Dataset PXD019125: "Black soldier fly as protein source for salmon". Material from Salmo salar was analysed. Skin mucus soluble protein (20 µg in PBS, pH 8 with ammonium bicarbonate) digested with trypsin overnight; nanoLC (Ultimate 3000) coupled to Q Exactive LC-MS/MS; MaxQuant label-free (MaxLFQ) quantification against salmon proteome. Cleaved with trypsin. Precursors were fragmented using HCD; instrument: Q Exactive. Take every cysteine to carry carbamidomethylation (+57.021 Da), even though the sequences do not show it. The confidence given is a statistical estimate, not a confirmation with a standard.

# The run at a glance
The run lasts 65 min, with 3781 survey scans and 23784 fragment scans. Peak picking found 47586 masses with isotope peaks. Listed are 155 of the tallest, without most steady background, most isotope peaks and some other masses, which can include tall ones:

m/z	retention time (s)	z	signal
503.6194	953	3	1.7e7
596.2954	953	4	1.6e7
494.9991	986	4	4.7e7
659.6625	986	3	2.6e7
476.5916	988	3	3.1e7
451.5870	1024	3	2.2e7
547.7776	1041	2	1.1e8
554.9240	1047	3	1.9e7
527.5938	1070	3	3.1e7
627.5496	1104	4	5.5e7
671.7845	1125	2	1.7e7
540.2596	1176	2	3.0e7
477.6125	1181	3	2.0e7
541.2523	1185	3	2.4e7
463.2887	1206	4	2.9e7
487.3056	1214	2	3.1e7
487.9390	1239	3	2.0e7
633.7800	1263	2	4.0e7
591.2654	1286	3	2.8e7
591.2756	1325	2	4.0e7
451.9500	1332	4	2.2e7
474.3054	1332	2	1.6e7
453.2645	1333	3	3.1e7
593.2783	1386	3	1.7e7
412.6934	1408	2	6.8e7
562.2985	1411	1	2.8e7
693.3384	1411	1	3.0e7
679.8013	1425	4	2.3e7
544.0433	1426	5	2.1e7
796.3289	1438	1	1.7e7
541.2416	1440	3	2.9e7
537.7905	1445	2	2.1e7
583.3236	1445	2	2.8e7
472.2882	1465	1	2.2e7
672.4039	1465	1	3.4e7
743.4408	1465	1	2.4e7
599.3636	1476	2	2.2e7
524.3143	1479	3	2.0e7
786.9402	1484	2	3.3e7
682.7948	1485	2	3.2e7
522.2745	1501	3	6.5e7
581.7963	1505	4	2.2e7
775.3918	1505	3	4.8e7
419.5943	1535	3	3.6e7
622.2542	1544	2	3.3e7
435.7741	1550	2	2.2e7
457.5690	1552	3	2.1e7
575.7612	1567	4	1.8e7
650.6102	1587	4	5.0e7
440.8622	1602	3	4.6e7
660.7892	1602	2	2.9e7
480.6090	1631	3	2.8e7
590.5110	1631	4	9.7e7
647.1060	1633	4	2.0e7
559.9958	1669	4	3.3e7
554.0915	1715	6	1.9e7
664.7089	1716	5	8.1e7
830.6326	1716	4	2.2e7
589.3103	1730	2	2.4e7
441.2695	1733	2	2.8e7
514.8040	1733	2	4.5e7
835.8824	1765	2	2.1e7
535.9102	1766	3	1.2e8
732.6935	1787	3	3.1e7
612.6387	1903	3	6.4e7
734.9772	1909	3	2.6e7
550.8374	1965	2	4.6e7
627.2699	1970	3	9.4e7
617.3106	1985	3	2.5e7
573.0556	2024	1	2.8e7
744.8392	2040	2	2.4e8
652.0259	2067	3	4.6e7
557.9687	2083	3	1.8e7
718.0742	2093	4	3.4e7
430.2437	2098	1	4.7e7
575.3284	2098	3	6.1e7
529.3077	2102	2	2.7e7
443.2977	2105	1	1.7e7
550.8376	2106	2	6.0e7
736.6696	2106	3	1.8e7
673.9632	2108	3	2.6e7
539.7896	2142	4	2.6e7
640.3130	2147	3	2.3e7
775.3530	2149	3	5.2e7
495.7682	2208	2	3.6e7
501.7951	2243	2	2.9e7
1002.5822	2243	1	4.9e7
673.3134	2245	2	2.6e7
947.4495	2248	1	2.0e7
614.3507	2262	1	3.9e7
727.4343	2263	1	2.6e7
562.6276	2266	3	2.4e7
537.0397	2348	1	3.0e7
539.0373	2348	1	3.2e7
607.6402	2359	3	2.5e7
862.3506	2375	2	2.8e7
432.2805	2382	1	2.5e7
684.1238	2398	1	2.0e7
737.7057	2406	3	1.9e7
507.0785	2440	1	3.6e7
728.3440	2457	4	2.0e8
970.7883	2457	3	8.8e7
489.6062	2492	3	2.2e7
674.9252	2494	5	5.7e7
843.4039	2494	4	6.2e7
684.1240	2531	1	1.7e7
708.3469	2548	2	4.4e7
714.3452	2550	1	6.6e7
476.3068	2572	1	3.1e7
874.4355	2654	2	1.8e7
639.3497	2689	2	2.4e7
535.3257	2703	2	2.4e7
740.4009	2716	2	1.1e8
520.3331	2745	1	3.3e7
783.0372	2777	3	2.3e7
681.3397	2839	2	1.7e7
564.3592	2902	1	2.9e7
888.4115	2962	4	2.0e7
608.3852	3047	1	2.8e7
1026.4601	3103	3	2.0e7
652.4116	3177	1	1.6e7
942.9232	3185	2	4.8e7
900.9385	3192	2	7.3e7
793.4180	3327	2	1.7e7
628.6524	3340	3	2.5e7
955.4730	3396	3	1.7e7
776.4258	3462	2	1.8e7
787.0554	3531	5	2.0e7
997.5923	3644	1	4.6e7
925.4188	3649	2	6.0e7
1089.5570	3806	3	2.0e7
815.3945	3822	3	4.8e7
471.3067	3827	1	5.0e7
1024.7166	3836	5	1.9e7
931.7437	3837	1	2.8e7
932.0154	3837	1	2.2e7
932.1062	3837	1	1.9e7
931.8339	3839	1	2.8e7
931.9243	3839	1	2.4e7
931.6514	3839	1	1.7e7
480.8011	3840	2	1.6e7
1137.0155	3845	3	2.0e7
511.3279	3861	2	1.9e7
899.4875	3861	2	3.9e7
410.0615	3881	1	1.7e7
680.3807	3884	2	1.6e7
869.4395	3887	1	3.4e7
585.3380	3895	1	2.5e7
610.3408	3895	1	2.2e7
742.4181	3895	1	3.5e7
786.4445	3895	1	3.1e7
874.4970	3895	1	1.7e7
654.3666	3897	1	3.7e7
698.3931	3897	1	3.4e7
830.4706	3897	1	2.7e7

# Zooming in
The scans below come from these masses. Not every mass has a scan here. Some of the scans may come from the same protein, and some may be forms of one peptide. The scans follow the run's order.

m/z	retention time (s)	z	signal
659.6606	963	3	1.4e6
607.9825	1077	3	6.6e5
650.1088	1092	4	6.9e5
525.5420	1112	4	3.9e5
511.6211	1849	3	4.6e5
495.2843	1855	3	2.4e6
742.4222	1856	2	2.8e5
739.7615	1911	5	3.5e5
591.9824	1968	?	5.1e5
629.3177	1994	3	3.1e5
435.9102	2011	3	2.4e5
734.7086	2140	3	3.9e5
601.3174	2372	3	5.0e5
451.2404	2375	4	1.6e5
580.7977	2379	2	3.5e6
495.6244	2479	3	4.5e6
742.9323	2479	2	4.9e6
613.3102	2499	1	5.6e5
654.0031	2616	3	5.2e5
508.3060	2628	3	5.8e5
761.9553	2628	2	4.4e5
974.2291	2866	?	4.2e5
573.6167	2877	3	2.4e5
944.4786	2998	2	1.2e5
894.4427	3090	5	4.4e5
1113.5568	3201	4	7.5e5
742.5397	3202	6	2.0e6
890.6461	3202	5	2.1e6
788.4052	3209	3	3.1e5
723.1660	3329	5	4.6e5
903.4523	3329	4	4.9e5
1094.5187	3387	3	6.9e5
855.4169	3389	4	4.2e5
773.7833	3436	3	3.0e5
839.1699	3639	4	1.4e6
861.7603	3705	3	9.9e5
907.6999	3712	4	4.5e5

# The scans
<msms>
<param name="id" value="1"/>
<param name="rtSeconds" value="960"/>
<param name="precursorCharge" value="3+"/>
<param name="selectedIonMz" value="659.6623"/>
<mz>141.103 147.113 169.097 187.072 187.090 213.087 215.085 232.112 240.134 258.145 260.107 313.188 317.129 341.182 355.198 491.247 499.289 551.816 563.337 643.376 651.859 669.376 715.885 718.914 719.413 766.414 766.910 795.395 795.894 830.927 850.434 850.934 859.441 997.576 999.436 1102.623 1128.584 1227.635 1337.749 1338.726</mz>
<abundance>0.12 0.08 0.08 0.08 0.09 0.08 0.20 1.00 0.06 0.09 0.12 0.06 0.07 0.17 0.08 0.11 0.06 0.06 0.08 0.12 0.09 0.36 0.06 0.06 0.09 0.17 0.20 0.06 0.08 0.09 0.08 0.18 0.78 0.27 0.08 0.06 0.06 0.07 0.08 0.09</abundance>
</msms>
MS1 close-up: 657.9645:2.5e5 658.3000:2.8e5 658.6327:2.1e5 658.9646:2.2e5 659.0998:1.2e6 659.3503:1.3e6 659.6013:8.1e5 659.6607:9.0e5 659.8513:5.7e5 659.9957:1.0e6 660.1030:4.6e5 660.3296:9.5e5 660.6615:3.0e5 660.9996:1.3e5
Fragment annotation: y1+ 147.113 | y4+ 491.247 | y9+ 1102.623 | y9++ 551.816 | y11++ 651.859 | y12++ 715.885 | y13++ 766.414 | y14++ 830.927 | y15++ 859.441 | b2+ 260.107 | b3+ 317.129 | y2-H2O+ 258.145 | y15-H2O++ 850.434 | y15-NH3++ 850.934 | a2+ 232.112 | int. GE 187.072 | y13++ isotope 766.910
ID: CVGETQAEKRVEVSQEK - 0.99

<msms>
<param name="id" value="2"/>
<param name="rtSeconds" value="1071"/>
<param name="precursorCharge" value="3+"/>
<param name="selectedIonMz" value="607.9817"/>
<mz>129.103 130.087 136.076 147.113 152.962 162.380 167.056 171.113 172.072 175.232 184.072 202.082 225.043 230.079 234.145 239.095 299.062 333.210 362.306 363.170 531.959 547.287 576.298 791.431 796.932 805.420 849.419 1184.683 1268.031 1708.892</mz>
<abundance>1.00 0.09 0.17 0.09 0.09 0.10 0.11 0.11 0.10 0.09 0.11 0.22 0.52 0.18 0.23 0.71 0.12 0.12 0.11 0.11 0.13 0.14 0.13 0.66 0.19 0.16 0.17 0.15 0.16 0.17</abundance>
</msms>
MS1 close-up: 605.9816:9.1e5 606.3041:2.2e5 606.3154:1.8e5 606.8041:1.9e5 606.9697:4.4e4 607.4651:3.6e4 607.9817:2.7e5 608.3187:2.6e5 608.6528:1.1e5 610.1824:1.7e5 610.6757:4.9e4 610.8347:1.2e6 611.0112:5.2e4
Fragment annotation: y1+ 147.113 | y2+ 234.145 | y3+ 333.210 | y5+ 576.298 | y7+ 791.431 | y14++ 796.932 | b2+ 230.079 | y1-H2O+ 129.103 | y1-NH3+ 130.087 | a2+ 202.082 | imm Y 136.076
ID: NDPTKAYQISKDQVSK - 0.90

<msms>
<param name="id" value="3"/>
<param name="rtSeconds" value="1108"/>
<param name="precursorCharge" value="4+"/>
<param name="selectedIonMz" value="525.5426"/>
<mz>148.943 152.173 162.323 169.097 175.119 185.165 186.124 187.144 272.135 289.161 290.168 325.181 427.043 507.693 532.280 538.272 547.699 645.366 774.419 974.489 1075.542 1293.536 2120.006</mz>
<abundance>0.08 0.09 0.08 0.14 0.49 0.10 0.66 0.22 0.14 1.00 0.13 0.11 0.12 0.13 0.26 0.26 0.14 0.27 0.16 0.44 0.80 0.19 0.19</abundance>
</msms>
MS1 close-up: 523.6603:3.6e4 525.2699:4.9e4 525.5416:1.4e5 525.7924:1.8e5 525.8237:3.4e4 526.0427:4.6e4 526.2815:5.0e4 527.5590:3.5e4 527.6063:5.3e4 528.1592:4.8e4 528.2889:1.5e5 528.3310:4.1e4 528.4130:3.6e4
Fragment annotation: y1+ 175.119 | y2+ 289.161 | y4+ 532.280 | y5+ 645.366 | y6+ 774.419 | y8+ 974.489 | y9+ 1075.542 | y9++ 538.272 | b2+ 186.124 | y2-NH3+ 272.135 | b2-NH3+ 169.097 | b7-NH3++ 290.168
ID: GKPAGKGTITITAEEIKDNR - 0.90

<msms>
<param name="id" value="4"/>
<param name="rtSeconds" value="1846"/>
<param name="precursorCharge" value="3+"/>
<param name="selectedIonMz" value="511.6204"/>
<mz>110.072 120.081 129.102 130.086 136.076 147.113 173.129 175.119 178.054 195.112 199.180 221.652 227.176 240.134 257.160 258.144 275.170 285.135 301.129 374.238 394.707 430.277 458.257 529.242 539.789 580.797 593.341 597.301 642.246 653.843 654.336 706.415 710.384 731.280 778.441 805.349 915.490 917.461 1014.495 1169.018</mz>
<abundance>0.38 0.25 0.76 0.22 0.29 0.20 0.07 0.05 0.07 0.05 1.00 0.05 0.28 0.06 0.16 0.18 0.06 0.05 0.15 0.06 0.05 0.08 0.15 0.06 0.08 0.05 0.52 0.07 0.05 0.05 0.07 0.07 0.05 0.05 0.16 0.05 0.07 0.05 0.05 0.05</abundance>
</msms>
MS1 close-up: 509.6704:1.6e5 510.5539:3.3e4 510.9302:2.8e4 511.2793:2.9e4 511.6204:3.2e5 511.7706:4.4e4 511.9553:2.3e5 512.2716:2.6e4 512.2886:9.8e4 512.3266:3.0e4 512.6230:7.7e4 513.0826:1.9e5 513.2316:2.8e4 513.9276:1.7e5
Fragment annotation: y1+ 147.113 | y2+ 275.170 | y3+ 374.238 | y6+ 778.441 | y7+ 915.490 | y7++ 458.257 | y8++ 539.789 | y9++ 597.301 | y10++ 653.843 | y11++ 710.384 | b2+ 227.176 | y1-H2O+ 129.102 | y1-NH3+ 130.086 | y2-H2O+ 257.160 | y2-NH3+ 258.144 | a2+ 199.180 | int. HF 285.135 | int. YH 301.129 | int. LDYH 529.242 | imm H 110.072 | imm F 120.081 | imm Y 136.076
ID: LLLDYHFEKVQK - 0.99

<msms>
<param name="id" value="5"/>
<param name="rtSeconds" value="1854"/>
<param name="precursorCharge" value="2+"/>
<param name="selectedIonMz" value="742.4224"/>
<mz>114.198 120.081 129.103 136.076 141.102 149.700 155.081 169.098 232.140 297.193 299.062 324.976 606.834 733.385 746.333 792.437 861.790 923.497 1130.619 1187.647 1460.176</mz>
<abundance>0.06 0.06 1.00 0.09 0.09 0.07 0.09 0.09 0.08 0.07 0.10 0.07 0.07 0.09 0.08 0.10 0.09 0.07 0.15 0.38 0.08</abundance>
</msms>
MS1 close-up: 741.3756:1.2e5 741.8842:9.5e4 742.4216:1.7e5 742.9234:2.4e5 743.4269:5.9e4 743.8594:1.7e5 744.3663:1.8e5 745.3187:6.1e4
Fragment annotation: y2+ 232.140 | y7+ 792.437 | y10+ 1130.619 | y11+ 1187.647 | b2+ 169.098 | b3+ 297.193 | a2+ 141.102 | imm F 120.081
ID: PAKGPLQSVQVFGR - 0.90

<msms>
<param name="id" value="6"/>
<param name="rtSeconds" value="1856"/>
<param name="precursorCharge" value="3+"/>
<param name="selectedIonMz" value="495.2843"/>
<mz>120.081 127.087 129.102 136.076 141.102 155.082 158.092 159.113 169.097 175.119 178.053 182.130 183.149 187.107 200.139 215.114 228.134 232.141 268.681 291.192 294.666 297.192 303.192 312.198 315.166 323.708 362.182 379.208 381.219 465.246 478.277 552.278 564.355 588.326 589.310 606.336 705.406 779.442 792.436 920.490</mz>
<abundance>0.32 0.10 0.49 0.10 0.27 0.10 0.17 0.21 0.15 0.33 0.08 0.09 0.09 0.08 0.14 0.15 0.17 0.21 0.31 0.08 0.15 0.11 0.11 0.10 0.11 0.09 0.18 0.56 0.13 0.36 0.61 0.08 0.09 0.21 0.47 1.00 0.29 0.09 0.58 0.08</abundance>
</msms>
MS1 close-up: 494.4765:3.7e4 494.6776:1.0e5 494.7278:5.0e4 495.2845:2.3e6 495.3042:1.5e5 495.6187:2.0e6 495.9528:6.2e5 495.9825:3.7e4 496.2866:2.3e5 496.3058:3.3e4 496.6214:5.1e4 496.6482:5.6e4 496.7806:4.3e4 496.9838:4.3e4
Same neutral mass as scan 5, in a different charge state and at about the same time. Recurring here: scan 5's b2+, b3+, y2+ and y7+.
Fragment annotation: y1+ 175.119 | y2+ 232.141 | y3+ 379.208 | y4+ 478.277 | y5+ 606.336 | y6+ 705.406 | y7+ 792.436 | y8+ 920.490 | b2+ 169.097 | b3+ 297.192 | b6+ 564.355 | b8+ 779.442 | y1-NH3+ 158.092 | y2-NH3+ 215.114 | y3-NH3+ 362.182 | y5-NH3+ 589.310 | b8-H2O++ 381.219 | a2+ 141.102 | int. GP-CO 127.087 | int. GP 155.082 | int. SV-CO 159.113 | int. SV 187.107 | int. AK 200.139 | int. VQ 228.134 | int. QSV 315.166 | imm F 120.081
ID: PAKGPLQSVQVFGR - 0.99

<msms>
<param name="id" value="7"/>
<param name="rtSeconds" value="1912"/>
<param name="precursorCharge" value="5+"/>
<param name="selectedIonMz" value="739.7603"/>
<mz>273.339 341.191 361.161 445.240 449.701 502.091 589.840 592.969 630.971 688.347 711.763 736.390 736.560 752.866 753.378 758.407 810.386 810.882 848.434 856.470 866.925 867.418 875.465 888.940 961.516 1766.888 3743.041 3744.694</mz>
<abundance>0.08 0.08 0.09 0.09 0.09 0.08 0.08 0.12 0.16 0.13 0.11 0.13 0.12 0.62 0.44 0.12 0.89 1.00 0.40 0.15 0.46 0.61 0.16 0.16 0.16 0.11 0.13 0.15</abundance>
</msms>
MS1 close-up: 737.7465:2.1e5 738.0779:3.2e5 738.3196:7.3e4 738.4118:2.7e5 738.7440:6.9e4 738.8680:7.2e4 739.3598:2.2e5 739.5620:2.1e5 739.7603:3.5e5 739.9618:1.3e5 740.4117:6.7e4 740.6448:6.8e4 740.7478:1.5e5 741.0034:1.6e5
Fragment annotation: y11++ 688.347 | y12++ 752.866 | y13++ 810.386 | y14++ 866.925 | b7++ 341.191 | b17++ 888.940 | b18+++ 630.971 | y13++ isotope 810.882
ID: SVKTGAHLVSTHNAEEN[Deamidated]NALDEFTQWSSRPNPR as its M+1 isotope - 0.25; SVKTGAHLVSTHN[Deamidated]AEENNALDEFTQWSSRPNPR as its M+1 isotope - 0.20; SVKTGAHLVSTHNAEENNALDEFTQWSSRPNPR as its M+2 isotope - 0.10

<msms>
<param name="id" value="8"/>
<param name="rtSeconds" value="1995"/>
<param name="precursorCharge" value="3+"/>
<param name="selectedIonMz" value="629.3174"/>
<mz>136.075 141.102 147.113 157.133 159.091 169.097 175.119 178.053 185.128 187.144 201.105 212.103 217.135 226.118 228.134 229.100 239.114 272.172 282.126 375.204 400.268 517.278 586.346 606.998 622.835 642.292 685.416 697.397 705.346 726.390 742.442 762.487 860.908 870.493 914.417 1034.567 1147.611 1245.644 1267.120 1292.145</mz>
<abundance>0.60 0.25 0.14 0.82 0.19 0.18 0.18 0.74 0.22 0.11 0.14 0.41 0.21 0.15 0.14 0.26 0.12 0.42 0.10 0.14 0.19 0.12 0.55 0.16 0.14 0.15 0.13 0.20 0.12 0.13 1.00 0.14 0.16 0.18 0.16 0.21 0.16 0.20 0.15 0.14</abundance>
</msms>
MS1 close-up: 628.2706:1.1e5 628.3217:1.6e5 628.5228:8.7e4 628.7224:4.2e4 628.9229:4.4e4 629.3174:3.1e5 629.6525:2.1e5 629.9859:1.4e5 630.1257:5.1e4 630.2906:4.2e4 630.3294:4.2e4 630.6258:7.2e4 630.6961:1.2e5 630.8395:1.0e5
Fragment annotation: y1+ 175.119 | y2+ 272.172 | y3+ 400.268 | y4+ 586.346 | y5+ 685.416 | y6+ 742.442 | y7+ 870.493 | y8++ 517.278 | y9+ 1147.611 | y10++ 622.835 | b2+ 169.097 | b6+ 642.292 | b3-H2O+ 282.126 | a2+ 141.102 | int. PM-CO 201.105 | int. NP 212.103 | int. PM 229.100 | imm Y 136.075 | imm W 159.091
ID: APMIDNPNYQGVWKPR - 0.99

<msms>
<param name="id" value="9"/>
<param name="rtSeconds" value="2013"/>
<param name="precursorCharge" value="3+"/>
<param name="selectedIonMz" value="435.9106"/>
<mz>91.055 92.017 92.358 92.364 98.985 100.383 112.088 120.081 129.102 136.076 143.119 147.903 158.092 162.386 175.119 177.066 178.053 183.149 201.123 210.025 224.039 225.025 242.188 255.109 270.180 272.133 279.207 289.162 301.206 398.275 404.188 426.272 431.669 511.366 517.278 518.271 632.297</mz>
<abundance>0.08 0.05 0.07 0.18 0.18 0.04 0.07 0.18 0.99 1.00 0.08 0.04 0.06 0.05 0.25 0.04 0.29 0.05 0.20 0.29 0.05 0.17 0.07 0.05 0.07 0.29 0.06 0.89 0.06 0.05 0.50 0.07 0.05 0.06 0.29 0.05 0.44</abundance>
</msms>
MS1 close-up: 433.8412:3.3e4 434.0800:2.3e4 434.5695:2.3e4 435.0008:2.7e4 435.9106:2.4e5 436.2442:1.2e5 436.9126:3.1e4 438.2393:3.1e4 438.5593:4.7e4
Fragment annotation: y1+ 175.119 | y2+ 289.162 | y3+ 404.188 | y4+ 517.278 | y5+ 632.297 | b2+ 242.188 | b5+ 511.366 | y1-NH3+ 158.092 | y2-NH3+ 272.133 | int. LGV 270.180 | int. KLGV 398.275 | imm R-NH3 112.088 | imm Y 136.076
ID: LKLGVYDIDNR - 0.98

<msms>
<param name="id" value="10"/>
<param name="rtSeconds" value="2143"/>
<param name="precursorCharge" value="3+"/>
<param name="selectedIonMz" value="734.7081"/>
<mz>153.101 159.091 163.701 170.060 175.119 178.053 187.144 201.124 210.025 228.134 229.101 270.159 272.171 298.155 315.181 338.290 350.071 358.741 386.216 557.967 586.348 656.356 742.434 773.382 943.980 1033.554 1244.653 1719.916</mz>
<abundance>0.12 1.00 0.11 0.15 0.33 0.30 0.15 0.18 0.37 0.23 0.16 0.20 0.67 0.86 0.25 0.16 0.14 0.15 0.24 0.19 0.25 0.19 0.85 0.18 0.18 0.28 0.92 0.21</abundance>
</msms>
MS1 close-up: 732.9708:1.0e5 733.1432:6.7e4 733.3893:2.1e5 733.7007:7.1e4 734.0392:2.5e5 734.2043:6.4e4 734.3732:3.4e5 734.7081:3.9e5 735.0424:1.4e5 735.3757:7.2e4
Fragment annotation: y1+ 175.119 | y2+ 272.171 | y4+ 586.348 | y6+ 742.434 | y8+ 1033.554 | y10+ 1244.653 | b2+ 315.181 | b3+ 386.216 | b2-NH3+ 298.155 | int. PM 229.101 | imm W 159.091
ID: WKAPMIDNPNYQGVWKPR as its M+2 isotope - 0.80; WKAPMIDN[Deamidated]PNYQGVWKPR as its M+1 isotope - 0.10

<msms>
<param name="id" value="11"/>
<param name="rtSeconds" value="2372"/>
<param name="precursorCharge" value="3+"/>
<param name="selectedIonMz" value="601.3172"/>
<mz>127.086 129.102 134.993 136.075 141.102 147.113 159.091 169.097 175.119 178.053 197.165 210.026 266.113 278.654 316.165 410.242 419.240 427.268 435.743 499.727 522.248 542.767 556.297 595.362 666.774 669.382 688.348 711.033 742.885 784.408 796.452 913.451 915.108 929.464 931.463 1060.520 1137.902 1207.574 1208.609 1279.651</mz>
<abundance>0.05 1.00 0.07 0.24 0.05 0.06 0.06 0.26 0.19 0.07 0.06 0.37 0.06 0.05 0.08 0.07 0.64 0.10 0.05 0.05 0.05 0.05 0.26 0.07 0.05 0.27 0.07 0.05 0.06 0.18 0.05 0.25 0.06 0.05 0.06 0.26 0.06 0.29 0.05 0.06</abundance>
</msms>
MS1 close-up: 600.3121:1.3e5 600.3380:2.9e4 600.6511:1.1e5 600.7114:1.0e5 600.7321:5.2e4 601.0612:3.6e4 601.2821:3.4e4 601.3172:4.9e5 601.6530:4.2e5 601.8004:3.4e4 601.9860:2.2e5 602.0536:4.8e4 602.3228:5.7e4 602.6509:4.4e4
Fragment annotation: y1+ 175.119 | y3+ 419.240 | y4+ 556.297 | y4++ 278.654 | y5+ 669.382 | y6+ 784.408 | y7+ 913.451 | y8+ 1060.520 | y9+ 1207.574 | y11++ 688.348 | b4+ 427.268 | b6+ 595.362 | y8-NH3++ 522.248 | b4-NH3+ 410.242 | int. PA-CO 141.102 | int. PA 169.097 | int. PAF 316.165
ID: KIANPAFFEDLHPFR - 0.99

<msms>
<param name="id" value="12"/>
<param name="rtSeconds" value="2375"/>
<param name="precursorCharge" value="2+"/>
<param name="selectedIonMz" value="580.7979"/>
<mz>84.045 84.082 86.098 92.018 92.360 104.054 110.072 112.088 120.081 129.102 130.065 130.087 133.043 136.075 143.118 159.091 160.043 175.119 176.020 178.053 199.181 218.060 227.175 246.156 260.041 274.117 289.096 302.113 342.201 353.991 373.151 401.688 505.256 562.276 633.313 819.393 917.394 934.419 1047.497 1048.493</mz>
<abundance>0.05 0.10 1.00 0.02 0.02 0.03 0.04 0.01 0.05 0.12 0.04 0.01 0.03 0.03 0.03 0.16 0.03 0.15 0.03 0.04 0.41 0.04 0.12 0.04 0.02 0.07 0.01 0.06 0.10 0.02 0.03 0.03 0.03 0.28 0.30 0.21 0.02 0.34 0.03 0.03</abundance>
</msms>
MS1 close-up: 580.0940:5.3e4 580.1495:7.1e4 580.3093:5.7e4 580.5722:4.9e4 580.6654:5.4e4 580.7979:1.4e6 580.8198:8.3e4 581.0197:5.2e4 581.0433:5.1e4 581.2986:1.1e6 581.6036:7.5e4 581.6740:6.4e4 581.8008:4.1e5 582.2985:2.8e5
Fragment annotation: y1+ 175.119 | y2+ 246.156 | y4+ 505.256 | y5+ 562.276 | y6+ 633.313 | y7+ 819.393 | y8+ 934.419 | y9+ 1047.497 | b2+ 227.175 | b3+ 342.201 | y7-NH3++ 401.688 | y8-NH3+ 917.394 | a2+ 199.181 | int. GC 218.060 | int. DW-CO 274.117 | int. AGC 289.096 | int. DW 302.113 | int. DWA 373.151 | imm L/I 86.098 | imm R-NH3 112.088 | imm C(cam) 133.043 | imm W 159.091 | y9+ isotope 1048.493
ID: LLDWAGCVAR - 0.99

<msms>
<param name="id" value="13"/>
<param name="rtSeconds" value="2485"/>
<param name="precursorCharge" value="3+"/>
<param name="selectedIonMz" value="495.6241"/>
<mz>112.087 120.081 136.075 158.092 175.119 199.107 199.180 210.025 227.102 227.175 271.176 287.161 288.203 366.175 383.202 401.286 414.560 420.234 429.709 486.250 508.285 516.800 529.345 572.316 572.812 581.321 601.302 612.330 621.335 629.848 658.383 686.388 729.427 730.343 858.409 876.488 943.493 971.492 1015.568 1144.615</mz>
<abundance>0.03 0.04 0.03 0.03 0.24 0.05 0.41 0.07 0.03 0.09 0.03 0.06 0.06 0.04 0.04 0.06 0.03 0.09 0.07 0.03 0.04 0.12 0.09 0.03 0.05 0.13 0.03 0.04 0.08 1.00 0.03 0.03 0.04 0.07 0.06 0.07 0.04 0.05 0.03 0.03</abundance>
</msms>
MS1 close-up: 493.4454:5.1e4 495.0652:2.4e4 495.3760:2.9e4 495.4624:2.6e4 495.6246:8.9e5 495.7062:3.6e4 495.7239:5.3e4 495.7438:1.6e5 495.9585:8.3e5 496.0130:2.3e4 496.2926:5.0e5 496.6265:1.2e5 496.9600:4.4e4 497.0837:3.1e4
Fragment annotation: y1+ 175.119 | y2+ 288.203 | y3+ 401.286 | y4+ 529.345 | y5+ 658.383 | y6+ 729.427 | y7+ 876.488 | y8++ 516.800 | y9++ 581.321 | y10++ 629.848 | y10+++ 420.234 | y11++ 686.388 | b2+ 227.175 | y1-NH3+ 158.092 | y2-NH3+ 271.176 | y8-NH3+ 1015.568 | y8-NH3++ 508.285 | y9-NH3+ 1144.615 | y9-H2O++ 572.316 | y9-NH3++ 572.812 | y10-NH3++ 621.335 | a2+ 199.180 | int. PE-CO 199.107 | int. PE 227.102 | int. PER 383.202 | imm R-NH3 112.087 | imm F 120.081
ID: LLPERFAEQLIR - 0.99

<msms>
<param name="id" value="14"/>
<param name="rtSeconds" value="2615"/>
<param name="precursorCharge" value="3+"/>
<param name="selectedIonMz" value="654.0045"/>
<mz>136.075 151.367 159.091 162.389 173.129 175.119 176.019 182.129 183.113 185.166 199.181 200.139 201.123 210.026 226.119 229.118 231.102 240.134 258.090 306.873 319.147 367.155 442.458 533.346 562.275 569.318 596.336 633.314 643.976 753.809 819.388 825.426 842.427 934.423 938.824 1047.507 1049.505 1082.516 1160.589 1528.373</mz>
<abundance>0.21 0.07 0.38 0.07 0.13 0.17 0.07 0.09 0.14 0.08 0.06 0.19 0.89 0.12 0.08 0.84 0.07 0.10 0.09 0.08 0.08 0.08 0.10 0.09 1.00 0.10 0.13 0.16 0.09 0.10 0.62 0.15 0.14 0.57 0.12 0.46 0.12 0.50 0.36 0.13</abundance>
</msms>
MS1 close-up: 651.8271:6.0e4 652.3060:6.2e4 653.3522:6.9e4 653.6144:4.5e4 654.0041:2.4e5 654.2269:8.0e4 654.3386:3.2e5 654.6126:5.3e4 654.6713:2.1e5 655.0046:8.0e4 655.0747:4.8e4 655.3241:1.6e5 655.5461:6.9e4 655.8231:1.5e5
Relative to scan 12, this peptide measures about 799.41 Da heavier. Recurring here: scan 12's y1+, y5+, y6+, y7+, y8+ and y9+.
Fragment annotation: y1+ 175.119 | y5+ 562.275 | y6+ 633.314 | y7+ 819.388 | y8+ 934.423 | y9+ 1047.507 | y10+ 1160.589 | b2+ 229.118 | a2+ 201.123 | imm W 159.091
ID: VEVSQEKLLDWAGCVAR - 0.99

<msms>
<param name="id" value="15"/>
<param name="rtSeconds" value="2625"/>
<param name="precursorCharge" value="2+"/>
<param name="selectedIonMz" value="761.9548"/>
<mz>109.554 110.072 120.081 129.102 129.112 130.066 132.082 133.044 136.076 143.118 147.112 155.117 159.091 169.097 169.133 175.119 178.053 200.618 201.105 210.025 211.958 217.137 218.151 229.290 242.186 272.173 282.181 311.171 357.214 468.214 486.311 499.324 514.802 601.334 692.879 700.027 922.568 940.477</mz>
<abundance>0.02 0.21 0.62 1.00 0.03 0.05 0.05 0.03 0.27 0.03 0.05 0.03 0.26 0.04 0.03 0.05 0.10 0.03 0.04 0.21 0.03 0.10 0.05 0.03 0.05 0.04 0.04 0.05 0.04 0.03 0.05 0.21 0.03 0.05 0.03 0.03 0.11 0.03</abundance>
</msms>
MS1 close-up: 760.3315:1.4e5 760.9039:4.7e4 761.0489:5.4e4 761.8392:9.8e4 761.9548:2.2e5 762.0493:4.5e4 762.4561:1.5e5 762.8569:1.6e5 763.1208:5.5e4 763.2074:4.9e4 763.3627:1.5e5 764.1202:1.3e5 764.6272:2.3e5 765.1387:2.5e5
Fragment annotation: y2+ 218.151 | y5+ 499.324 | y9+ 922.568 | b4+ 486.311 | b5+ 601.334 | a2+ 217.137
ID: MLKLDPVNIPALKA - 0.90

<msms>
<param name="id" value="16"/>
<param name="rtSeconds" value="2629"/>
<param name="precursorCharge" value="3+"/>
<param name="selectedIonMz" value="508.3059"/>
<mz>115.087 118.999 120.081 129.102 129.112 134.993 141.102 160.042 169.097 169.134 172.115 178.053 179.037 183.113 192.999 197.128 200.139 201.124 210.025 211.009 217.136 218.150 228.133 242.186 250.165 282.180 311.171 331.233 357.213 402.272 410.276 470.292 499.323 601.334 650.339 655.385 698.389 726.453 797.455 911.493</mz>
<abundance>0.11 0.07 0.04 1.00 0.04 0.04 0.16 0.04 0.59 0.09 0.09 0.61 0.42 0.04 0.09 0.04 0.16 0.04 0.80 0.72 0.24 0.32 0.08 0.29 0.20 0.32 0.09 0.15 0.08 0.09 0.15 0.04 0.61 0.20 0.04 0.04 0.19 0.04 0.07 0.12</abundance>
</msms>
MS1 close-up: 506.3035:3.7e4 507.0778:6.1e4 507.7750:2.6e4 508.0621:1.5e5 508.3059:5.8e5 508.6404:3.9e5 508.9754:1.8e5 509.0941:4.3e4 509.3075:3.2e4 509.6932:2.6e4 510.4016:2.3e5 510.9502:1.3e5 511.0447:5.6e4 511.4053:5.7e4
The same neutral mass as scan 15, in a different charge state and at about the same time. Shared peaks include that scan's b5+, y2+ and y5+.
Fragment annotation: y2+ 218.150 | y3+ 331.233 | y4+ 402.272 | y5+ 499.323 | y5++ 250.165 | y7+ 726.453 | b5+ 601.334 | b6+ 698.389 | b7+ 797.455 | b8+ 911.493 | y2-H2O+ 200.139 | y2-NH3+ 201.124 | a2+ 217.136 | int. IPA 282.180 | int. PVN 311.171 | int. KLD 357.213 | int. PALK 410.276
ID: MLKLDPVNIPALKA - 0.99

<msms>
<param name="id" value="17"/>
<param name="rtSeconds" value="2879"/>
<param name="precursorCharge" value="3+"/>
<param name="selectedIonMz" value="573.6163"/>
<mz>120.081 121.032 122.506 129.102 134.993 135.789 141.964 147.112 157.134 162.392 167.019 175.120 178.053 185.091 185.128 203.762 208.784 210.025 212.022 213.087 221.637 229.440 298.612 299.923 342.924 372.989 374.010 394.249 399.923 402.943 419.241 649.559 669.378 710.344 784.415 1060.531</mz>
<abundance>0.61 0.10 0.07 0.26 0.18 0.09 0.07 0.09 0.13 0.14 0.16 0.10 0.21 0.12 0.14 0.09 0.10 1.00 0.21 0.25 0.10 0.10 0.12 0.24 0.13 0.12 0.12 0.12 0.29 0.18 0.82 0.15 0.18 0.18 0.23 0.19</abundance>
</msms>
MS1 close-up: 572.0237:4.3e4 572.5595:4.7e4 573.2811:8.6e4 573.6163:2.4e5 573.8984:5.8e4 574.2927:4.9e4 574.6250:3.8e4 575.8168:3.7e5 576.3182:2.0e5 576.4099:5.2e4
Fragment annotation: y1+ 175.120 | y3+ 419.241 | y5+ 669.378 | y6+ 784.415 | y8+ 1060.531 | y11++ 710.344 | b2+ 185.128 | a2+ 157.134 | imm F 120.081
ID: IANPDFFEDLHPFR as its M+1 isotope - 0.99

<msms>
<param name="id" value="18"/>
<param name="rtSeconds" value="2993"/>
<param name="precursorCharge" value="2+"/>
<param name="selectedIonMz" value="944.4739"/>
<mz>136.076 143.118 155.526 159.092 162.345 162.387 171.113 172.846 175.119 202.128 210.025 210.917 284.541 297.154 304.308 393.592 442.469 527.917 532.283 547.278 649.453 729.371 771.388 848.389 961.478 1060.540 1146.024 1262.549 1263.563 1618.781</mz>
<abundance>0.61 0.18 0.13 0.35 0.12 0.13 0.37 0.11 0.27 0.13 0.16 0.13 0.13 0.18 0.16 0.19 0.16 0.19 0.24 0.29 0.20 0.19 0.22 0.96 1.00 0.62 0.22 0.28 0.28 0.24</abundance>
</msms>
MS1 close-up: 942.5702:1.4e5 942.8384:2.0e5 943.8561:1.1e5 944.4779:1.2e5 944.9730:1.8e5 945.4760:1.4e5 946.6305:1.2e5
Fragment annotation: y1+ 175.119 | y5+ 547.278 | y7+ 848.389 | y8+ 961.478 | y9+ 1060.540 | y15+ 1618.781 | b2+ 171.113 | a2+ 143.118 | imm W 159.092
ID: VAVGSDADLVIWDSDAVR - 0.90

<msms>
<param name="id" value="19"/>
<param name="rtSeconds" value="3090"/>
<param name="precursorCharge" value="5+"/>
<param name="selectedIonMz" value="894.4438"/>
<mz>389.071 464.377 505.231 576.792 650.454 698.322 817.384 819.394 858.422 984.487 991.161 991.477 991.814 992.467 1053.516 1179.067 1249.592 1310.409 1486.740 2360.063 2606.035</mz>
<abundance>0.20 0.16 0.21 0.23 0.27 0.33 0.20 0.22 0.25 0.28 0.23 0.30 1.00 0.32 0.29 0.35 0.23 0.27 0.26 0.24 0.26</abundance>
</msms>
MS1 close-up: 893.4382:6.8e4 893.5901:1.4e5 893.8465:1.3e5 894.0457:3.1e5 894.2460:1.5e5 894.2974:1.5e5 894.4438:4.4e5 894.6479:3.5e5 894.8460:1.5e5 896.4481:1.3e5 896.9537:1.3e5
Fragment annotation: y7+ 858.422 | y19++ 1179.067 | y20+++ 819.394 | y25+++ 991.161 | b6+ 698.322 | b9+ 1053.516 | b10++ 576.792
ID: SRPQNDLQNVTLQPGDFVVHIINM[Oxidation]DWGMKEKNPINNMR as its M+3 isotope - 0.25; SRPQNDLQNVTLQPGDFVVHIINMDWGM[Oxidation]KEKNPINNMR as its M+3 isotope - 0.20; SRPQNDLQNVTLQ[Deamidated]PGDFVVHIINM[Oxidation]DWGMKEKNPINNMR as its M+2 isotope - 0.05

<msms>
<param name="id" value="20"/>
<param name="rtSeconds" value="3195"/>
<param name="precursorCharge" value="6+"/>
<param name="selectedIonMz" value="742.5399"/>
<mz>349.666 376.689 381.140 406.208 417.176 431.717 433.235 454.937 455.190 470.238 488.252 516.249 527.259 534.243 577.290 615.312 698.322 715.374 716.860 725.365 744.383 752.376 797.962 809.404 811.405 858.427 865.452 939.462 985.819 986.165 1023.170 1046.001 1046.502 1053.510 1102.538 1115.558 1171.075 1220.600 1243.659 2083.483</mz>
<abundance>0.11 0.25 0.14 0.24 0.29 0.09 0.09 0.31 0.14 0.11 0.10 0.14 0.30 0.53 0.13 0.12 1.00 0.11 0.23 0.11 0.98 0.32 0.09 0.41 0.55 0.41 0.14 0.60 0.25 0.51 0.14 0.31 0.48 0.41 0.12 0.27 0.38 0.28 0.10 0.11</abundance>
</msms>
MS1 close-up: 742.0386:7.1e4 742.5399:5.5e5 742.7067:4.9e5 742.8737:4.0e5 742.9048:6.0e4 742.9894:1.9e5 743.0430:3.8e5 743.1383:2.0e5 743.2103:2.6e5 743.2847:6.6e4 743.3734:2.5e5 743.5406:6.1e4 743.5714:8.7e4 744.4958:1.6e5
Fragment annotation: y4+ 534.243 | y6+ 744.383 | y7+ 858.427 | y9+ 1115.558 | y10+ 1243.659 | y13++ 809.404 | y17++ 1046.001 | y18++ 1102.538 | y19++ 1171.075 | y20++ 1220.600 | y25+++ 985.819 | b6+ 698.322 | b6++ 349.666 | b7+ 811.405 | b7++ 406.208 | b8+ 939.462 | b8++ 470.238 | b9+ 1053.510 | b9++ 527.259 | int. PGDF 417.176 | int. PQND 455.190 | int. PGDFV 516.249 | int. PGDFVV 615.312 | y17++ isotope 1046.502
ID: SRPQNDLQNVTLQPGDFVVHIINMDWGMKEKNPINNMR as its M+1 isotope - 0.90

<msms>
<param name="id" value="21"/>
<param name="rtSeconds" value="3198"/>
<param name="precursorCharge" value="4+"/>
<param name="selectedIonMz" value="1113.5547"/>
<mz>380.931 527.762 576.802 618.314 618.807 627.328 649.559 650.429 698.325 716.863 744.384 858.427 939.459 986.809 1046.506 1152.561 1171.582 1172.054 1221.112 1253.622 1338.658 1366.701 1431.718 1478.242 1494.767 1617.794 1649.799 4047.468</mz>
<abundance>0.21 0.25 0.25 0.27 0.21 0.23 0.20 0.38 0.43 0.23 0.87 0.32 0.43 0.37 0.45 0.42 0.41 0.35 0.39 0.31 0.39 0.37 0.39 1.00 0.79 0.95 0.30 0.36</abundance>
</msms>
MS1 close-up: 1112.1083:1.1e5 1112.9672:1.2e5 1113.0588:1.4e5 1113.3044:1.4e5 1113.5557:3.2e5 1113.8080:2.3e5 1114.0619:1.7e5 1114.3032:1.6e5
Fragment annotation: y6+ 744.384 | y7+ 858.427 | y12+ 1431.718 | y13+ 1617.794 | y17++ 1046.506 | y19++ 1171.582 | y20++ 1221.112 | y28++ 1649.799 | b6+ 698.325 | b8+ 939.459 | b10+ 1152.561 | b10++ 576.802 | b11+ 1253.622 | b11++ 627.328 | b12+ 1366.701 | b13+ 1494.767 | b11-H2O++ 618.314 | b11-NH3++ 618.807
ID: SRPQNDLQNVTLQPGDFVVHIIN[Deamidated]MDWGMKEKNPINNMR as its M+1 isotope - 0.60; SRPQNDLQNVTLQPGDFVVHIINMDWGMKEKNPINNMR as its M+2 isotope - 0.25

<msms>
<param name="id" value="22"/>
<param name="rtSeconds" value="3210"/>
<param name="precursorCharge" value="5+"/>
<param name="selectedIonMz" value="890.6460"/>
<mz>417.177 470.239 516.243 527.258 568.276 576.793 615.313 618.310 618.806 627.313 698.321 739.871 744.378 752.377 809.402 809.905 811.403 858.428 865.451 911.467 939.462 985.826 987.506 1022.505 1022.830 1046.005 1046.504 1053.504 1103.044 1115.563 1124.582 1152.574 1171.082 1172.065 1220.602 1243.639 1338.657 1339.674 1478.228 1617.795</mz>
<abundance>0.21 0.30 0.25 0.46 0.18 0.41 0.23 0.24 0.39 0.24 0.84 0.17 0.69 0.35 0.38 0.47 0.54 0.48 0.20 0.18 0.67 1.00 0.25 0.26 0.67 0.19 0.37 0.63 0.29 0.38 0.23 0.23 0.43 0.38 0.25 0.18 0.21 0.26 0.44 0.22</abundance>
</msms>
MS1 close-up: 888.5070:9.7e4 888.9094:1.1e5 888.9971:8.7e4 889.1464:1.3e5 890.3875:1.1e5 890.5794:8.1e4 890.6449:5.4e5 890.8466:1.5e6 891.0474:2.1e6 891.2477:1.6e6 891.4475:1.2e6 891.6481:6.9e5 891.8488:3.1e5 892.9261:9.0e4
Fragment annotation: y6+ 744.378 | y7+ 858.428 | y9+ 1115.563 | y10+ 1243.639 | y13+ 1617.795 | y13++ 809.402 | y17++ 1046.005 | y19++ 1171.082 | y20++ 1220.602 | y25++ 1478.228 | y25+++ 985.826 | b6+ 698.321 | b7+ 811.403 | b8+ 939.462 | b8++ 470.239 | b9+ 1053.504 | b9++ 527.258 | b10+ 1152.574 | b10++ 576.793 | b11++ 627.313 | b10-NH3++ 568.276 | b11-H2O++ 618.310 | b11-NH3++ 618.806 | a8+ 911.467 | a10+ 1124.582 | int. PGDF 417.177 | int. PGDFV 516.243 | int. PGDFVV 615.313 | y13++ isotope 809.905 | y17++ isotope 1046.504
ID: SRPQNDLQNVTLQPGDFVVHIINMDWGMKEKNPINNMR - 0.90

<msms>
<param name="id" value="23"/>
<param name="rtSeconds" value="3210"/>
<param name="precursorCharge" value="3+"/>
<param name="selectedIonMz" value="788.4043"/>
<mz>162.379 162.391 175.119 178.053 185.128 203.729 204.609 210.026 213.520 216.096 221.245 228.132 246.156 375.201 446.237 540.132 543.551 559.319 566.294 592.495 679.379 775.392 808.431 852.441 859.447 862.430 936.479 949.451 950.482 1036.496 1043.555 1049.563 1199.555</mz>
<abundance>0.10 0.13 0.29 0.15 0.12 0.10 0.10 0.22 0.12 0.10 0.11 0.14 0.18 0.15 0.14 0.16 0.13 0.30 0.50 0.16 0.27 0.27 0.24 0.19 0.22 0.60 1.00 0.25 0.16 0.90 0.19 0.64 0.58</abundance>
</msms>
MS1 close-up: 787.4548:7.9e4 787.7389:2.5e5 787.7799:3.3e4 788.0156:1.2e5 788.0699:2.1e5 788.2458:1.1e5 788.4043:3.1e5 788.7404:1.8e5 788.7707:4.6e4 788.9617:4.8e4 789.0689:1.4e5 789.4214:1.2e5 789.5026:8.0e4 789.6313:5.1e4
Fragment annotation: y1+ 175.119 | y2+ 246.156 | y3+ 375.201 | y4+ 446.237 | y5+ 559.319 | y7+ 775.392 | y8+ 862.430 | y9+ 949.451 | y10+ 1036.496 | y11+ 1199.555 | b5+ 566.294 | b6+ 679.379 | b8+ 936.479 | b9+ 1049.563 | int. LA 185.128
ID: LTDHVIEQILYSSSSELAEAR as its M+2 isotope - 0.99

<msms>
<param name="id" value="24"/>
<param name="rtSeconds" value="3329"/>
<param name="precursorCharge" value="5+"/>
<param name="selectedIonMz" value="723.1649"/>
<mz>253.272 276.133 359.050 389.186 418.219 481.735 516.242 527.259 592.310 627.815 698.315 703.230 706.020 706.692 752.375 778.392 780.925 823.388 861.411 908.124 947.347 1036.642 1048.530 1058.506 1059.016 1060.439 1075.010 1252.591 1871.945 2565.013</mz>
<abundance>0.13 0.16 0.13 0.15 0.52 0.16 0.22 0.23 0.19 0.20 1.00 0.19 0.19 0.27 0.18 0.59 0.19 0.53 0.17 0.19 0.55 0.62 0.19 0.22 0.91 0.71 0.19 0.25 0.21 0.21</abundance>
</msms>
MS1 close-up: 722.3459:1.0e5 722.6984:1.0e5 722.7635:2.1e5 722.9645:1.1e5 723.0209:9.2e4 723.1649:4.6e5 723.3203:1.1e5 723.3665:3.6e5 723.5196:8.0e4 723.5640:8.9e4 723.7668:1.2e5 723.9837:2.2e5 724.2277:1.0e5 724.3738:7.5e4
Fragment annotation: y5+ 592.310 | y6+ 778.392 | y18++ 1058.506 | y18+++ 706.020 | b6+ 698.315 | b9++ 527.259 | int. MKE 389.186 | int. PGDFV 516.242 | y18++ isotope 1059.016
ID: SRPQNDLQNVTLQPGDFVVHIINMDWGMKEK as its M+2 isotope - 0.50; SRPQNDLQNVTLQPGDFVVHIIN[Deamidated]MDWGMKEK as its M+1 isotope - 0.10

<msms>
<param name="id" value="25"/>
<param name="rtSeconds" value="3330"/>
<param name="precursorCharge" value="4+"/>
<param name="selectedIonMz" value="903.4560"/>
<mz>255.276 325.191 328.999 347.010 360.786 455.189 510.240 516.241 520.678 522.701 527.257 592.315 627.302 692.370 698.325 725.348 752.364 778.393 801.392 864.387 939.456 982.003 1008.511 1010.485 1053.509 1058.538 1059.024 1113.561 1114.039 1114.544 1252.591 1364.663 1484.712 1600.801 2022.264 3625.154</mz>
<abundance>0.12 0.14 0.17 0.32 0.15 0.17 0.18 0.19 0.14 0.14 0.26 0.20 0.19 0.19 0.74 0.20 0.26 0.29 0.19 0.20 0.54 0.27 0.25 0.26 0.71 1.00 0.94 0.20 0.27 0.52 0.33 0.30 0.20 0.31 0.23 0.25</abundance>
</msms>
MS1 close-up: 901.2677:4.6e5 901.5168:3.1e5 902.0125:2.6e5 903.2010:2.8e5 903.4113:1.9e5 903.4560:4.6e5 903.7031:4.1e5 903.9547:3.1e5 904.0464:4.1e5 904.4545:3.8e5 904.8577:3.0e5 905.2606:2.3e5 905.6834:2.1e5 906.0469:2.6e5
Fragment annotation: y5+ 592.315 | y6+ 778.393 | y11+ 1364.663 | y13+ 1600.801 | y18++ 1058.538 | b6+ 698.325 | b8+ 939.456 | b9+ 1053.509 | b9++ 527.257 | y12-NH3+ 1484.712 | y19-H2O++ 1113.561 | y19-NH3++ 1114.039 | int. PQND 455.189 | y19-NH3++ isotope 1114.544
ID: SRPQNDLQNVTLQPGDFVVHIINMDWGMKEK as its M+1 isotope - 0.75; SRPQNDLQNVTLQPGDFVVHIIN[Deamidated]MDWGMKEK - 0.10

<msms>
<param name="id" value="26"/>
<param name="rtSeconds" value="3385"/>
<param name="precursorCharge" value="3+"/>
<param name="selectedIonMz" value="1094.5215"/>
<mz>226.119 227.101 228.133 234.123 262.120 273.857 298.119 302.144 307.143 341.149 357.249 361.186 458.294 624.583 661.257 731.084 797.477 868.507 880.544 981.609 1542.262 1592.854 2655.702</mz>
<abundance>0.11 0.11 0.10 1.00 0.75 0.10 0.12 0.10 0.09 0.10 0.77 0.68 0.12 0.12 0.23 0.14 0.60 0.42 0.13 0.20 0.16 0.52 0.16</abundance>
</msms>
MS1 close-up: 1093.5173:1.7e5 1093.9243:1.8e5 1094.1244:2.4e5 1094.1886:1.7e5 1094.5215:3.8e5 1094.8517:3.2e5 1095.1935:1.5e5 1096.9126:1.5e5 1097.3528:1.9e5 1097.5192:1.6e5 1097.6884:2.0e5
Fragment annotation: y3+ 357.249 | y4+ 458.294 | y7+ 797.477 | y8+ 868.507 | y9+ 981.609 | y15+ 1592.854 | b2+ 262.120 | b3+ 361.186 | a2+ 234.123 | int. PQ 226.119 | int. PE 227.101 | int. VQ 228.133
ID: NFVQWCMDMNFSKPQDGDVIAPELTPLK as its M+1 isotope - 0.90

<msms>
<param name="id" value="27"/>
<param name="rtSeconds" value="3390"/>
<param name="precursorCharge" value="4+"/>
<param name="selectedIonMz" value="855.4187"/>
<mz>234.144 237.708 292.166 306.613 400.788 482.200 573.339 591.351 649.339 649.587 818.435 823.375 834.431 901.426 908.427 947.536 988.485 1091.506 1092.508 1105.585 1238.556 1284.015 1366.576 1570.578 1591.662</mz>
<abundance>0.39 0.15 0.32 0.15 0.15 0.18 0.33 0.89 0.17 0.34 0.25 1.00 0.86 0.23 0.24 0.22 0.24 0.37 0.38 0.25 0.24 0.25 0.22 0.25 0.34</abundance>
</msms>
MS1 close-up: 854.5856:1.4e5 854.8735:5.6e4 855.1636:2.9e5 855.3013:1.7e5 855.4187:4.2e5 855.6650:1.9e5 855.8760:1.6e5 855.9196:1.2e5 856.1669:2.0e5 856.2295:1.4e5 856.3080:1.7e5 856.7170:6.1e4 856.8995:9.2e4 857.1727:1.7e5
Fragment annotation: y2+ 234.144 | y7+ 834.431 | y10+ 1105.585 | b5+ 591.351 | b19++ 1091.506 | b5-H2O+ 573.339 | b16-NH3++ 908.427 | int. YK 292.166
ID: VTYKVPEPTGEHFFAESFDMGTLDSWVLSK as its M+1 isotope - 0.60

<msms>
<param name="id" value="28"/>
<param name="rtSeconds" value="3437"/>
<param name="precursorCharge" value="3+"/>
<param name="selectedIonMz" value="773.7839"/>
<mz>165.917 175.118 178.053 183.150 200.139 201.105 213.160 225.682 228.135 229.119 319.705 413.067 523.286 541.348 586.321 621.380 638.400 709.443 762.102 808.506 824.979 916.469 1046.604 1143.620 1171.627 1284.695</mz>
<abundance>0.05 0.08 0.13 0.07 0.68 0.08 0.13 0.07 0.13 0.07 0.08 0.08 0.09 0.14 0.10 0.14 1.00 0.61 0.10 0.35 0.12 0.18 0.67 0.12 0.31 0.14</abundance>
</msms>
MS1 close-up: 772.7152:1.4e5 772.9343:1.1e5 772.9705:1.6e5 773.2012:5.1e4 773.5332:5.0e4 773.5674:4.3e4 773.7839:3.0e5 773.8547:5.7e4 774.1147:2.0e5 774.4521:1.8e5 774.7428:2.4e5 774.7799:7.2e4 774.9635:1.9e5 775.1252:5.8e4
Fragment annotation: y5+ 541.348 | y6+ 638.400 | y6++ 319.705 | y7+ 709.443 | y8+ 808.506 | y20++ 1046.604 | b2+ 228.135 | y6-NH3+ 621.380 | a2+ 200.139 | int. VL 213.160
ID: NIPMLFVRGDGVVLVAPPLRVG - 0.90

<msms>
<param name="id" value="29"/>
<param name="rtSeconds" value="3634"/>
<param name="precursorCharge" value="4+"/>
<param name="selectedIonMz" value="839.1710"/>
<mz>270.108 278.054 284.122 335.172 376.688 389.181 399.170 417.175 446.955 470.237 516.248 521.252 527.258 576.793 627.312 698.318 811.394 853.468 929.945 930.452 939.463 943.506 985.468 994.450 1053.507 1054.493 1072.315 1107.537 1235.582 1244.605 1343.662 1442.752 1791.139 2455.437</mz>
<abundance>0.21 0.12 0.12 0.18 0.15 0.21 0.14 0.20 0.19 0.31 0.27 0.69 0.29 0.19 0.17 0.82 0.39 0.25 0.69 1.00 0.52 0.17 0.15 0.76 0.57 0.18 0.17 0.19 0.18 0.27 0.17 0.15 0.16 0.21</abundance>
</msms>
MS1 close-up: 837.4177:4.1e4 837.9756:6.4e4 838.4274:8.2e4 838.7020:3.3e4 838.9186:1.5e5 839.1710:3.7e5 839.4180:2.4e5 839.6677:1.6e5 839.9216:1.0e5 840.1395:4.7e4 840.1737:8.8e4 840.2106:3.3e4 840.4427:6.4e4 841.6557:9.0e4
Fragment annotation: y3+ 335.172 | y4+ 521.252 | y8+ 994.450 | y9+ 1107.537 | y10+ 1244.605 | y11+ 1343.662 | y12+ 1442.752 | y16++ 929.945 | b6+ 698.318 | b7+ 811.394 | b8+ 939.463 | b8++ 470.237 | b9+ 1053.507 | b9++ 527.258 | b10++ 576.793 | b11++ 627.312 | y17-NH3++ 985.468 | int. PGD 270.108 | int. PGDF 417.175 | int. PGDFV 516.248 | y16++ isotope 930.452
ID: SRPQNDLQNVTLQPGDFVVHIINMDWGMK as its M+1 isotope - 0.98

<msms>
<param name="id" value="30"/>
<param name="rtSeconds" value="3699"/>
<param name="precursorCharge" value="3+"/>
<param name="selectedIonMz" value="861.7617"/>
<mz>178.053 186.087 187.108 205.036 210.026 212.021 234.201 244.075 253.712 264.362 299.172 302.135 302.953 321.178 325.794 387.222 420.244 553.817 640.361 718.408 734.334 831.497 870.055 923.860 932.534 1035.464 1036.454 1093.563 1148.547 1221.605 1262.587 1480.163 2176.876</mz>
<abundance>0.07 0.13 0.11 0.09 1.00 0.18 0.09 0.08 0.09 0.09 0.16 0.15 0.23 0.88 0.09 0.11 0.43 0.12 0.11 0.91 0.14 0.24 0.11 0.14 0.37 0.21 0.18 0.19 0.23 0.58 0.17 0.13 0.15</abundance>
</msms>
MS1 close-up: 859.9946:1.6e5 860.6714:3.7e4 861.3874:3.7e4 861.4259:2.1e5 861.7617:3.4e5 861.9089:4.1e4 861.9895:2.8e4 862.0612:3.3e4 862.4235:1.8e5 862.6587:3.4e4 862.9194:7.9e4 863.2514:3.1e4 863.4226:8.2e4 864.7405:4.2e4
Fragment annotation: y3+ 321.178 | y4+ 420.244 | y7+ 718.408 | y8+ 831.497 | y9+ 932.534 | y11+ 1221.605 | b2+ 187.108 | b3+ 302.135 | b9+ 1035.464 | b10+ 1148.547 | b12+ 1262.587 | int. GQ 186.087 | int. LGQ 299.172 | int. IVSS 387.222
ID: SVDLKDDDFLGGVECTLGQIVSSK as its M+1 isotope - 0.90

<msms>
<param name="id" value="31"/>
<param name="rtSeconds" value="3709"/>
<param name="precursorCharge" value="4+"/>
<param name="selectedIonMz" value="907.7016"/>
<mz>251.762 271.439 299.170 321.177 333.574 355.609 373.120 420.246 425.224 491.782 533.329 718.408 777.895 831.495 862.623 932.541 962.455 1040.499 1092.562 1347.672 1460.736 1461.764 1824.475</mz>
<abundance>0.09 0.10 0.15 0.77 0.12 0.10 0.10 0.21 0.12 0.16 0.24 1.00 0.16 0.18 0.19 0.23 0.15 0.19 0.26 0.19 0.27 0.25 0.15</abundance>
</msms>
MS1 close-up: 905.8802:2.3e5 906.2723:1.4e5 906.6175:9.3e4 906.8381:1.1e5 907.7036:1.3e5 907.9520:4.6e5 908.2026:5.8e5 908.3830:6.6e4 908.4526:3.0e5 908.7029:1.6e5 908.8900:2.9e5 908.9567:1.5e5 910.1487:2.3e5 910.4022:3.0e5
Fragment annotation: y3+ 321.177 | y4+ 420.246 | y5+ 533.329 | y7+ 718.408 | y8+ 831.495 | y9+ 932.541 | y10+ 1092.562 | b13+ 1460.736 | int. LGQ 299.170
ID: LGVYDIDNRSVDLKDDDFLGGVECTLGQIVSSK - 0.90

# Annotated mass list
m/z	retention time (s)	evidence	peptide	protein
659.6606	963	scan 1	CVGETQAEKRVEVSQEK	Deoxynucleoside triphosphate triphosphohydrolase SAMHD1 (A0ABM3EGV4)
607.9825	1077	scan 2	NDPTKAYQISKDQVSK	Deoxynucleoside triphosphate triphosphohydrolase SAMHD1 (A0ABM3EGV4)
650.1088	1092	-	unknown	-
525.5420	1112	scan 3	GKPAGKGTITITAEEIKDNR	cpne1
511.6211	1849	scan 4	LLLDYHFEKVQK	cpne1
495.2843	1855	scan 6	PAKGPLQSVQVFGR	RS16
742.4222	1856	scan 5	PAKGPLQSVQVFGR	RS16
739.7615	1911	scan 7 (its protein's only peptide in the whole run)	SVKTGAHLVSTHNAEEN[Deamidated]NALDEFTQWSSRPNPR as its M+1 isotope (only a guess)	Lectin (A0A1S3QVR5), if the peptide is right (rests on one peptide)
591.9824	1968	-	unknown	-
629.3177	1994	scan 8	APMIDNPNYQGVWKPR	Calnexin (A0A1S3RSJ5)
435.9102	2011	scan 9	LKLGVYDIDNR	cpne1
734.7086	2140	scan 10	WKAPMIDNPNYQGVWKPR as its M+2 isotope (uncertain)	Calnexin (A0A1S3RSJ5)
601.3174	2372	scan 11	KIANPAFFEDLHPFR	a variant or close relative of Calnexin (A0A1S3RSJ5)
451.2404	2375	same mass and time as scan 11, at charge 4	KIANPAFFEDLHPFR	a variant or close relative of Calnexin (A0A1S3RSJ5)
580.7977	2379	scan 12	LLDWAGCVAR	Deoxynucleoside triphosphate triphosphohydrolase SAMHD1 (A0ABM3EGV4)
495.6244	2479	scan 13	LLPERFAEQLIR	Deoxynucleoside triphosphate triphosphohydrolase SAMHD1 (A0ABM3EGV4)
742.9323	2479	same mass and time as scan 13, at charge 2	LLPERFAEQLIR	Deoxynucleoside triphosphate triphosphohydrolase SAMHD1 (A0ABM3EGV4)
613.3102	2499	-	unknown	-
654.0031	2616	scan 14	VEVSQEKLLDWAGCVAR	Deoxynucleoside triphosphate triphosphohydrolase SAMHD1 (A0ABM3EGV4)
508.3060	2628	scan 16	MLKLDPVNIPALKA	cpne1
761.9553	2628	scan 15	MLKLDPVNIPALKA	cpne1
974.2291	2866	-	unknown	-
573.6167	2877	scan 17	IANPDFFEDLHPFR as its M+1 isotope	Calnexin (A0A1S3RSJ5)
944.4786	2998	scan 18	VAVGSDADLVIWDSDAVR	Dihydropyrimidinase-related protein 3 isoform X1 (A0A1S3LN87)
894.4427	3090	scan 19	SRPQNDLQNVTLQPGDFVVHIINM[Oxidation]DWGMKEKNPINNMR as its M+3 isotope (only a guess)	Deoxynucleoside triphosphate triphosphohydrolase SAMHD1 (A0ABM3EGV4), if the peptide is right
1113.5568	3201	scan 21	SRPQNDLQNVTLQPGDFVVHIIN[Deamidated]MDWGMKEKNPINNMR as its M+1 isotope (uncertain)	Deoxynucleoside triphosphate triphosphohydrolase SAMHD1 (A0ABM3EGV4)
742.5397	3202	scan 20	SRPQNDLQNVTLQPGDFVVHIINMDWGMKEKNPINNMR as its M+1 isotope	Deoxynucleoside triphosphate triphosphohydrolase SAMHD1 (A0ABM3EGV4)
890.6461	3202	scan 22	SRPQNDLQNVTLQPGDFVVHIINMDWGMKEKNPINNMR	Deoxynucleoside triphosphate triphosphohydrolase SAMHD1 (A0ABM3EGV4)
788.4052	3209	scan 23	LTDHVIEQILYSSSSELAEAR as its M+2 isotope	Deoxynucleoside triphosphate triphosphohydrolase SAMHD1 (A0ABM3EGV4)
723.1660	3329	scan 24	SRPQNDLQNVTLQPGDFVVHIINMDWGMKEK as its M+2 isotope (only a guess)	Deoxynucleoside triphosphate triphosphohydrolase SAMHD1 (A0ABM3EGV4), if the peptide is right
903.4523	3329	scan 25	SRPQNDLQNVTLQPGDFVVHIINMDWGMKEK as its M+1 isotope (uncertain)	Deoxynucleoside triphosphate triphosphohydrolase SAMHD1 (A0ABM3EGV4)
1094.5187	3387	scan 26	NFVQWCMDMNFSKPQDGDVIAPELTPLK as its M+1 isotope	Deoxynucleoside triphosphate triphosphohydrolase SAMHD1 (A0ABM3EGV4)
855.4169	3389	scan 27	VTYKVPEPTGEHFFAESFDMGTLDSWVLSK as its M+1 isotope (uncertain)	a variant or close relative of Calnexin (A0A1S3RSJ5), if the peptide is right
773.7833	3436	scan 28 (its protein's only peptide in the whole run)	NIPMLFVRGDGVVLVAPPLRVG	LSM3 (rests on one peptide)
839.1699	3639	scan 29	SRPQNDLQNVTLQPGDFVVHIINMDWGMK as its M+1 isotope	Deoxynucleoside triphosphate triphosphohydrolase SAMHD1 (A0ABM3EGV4)
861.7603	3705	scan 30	SVDLKDDDFLGGVECTLGQIVSSK as its M+1 isotope	cpne1
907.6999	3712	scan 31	LGVYDIDNRSVDLKDDDFLGGVECTLGQIVSSK	cpne1

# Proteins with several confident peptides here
- Scans 1, 2, 12, 13, 14, 20, 21, 22, 23, 25, 26 and 29: 10 peptides of Deoxynucleoside triphosphate triphosphohydrolase SAMHD1 (LOC106591291, A0ABM3EGV4). These scans cover residues 421-441, 455-519, 524-551 and 568-595 of its 615 residues. Scans 19 and 24 may belong here too.
- Scans 3, 4, 9, 15, 16, 30 and 31: 6 peptides of Copine-3 (cpne1, A0A1S3L8E0). These scans cover residues 63-109, 120-139 and 521-534 of its 534 residues.
- Scans 8, 10, 11 and 17: 4 peptides of Calnexin (LOC106604570, A0A1S3RSJ5) or of its close relatives. Scan 27 may belong here too.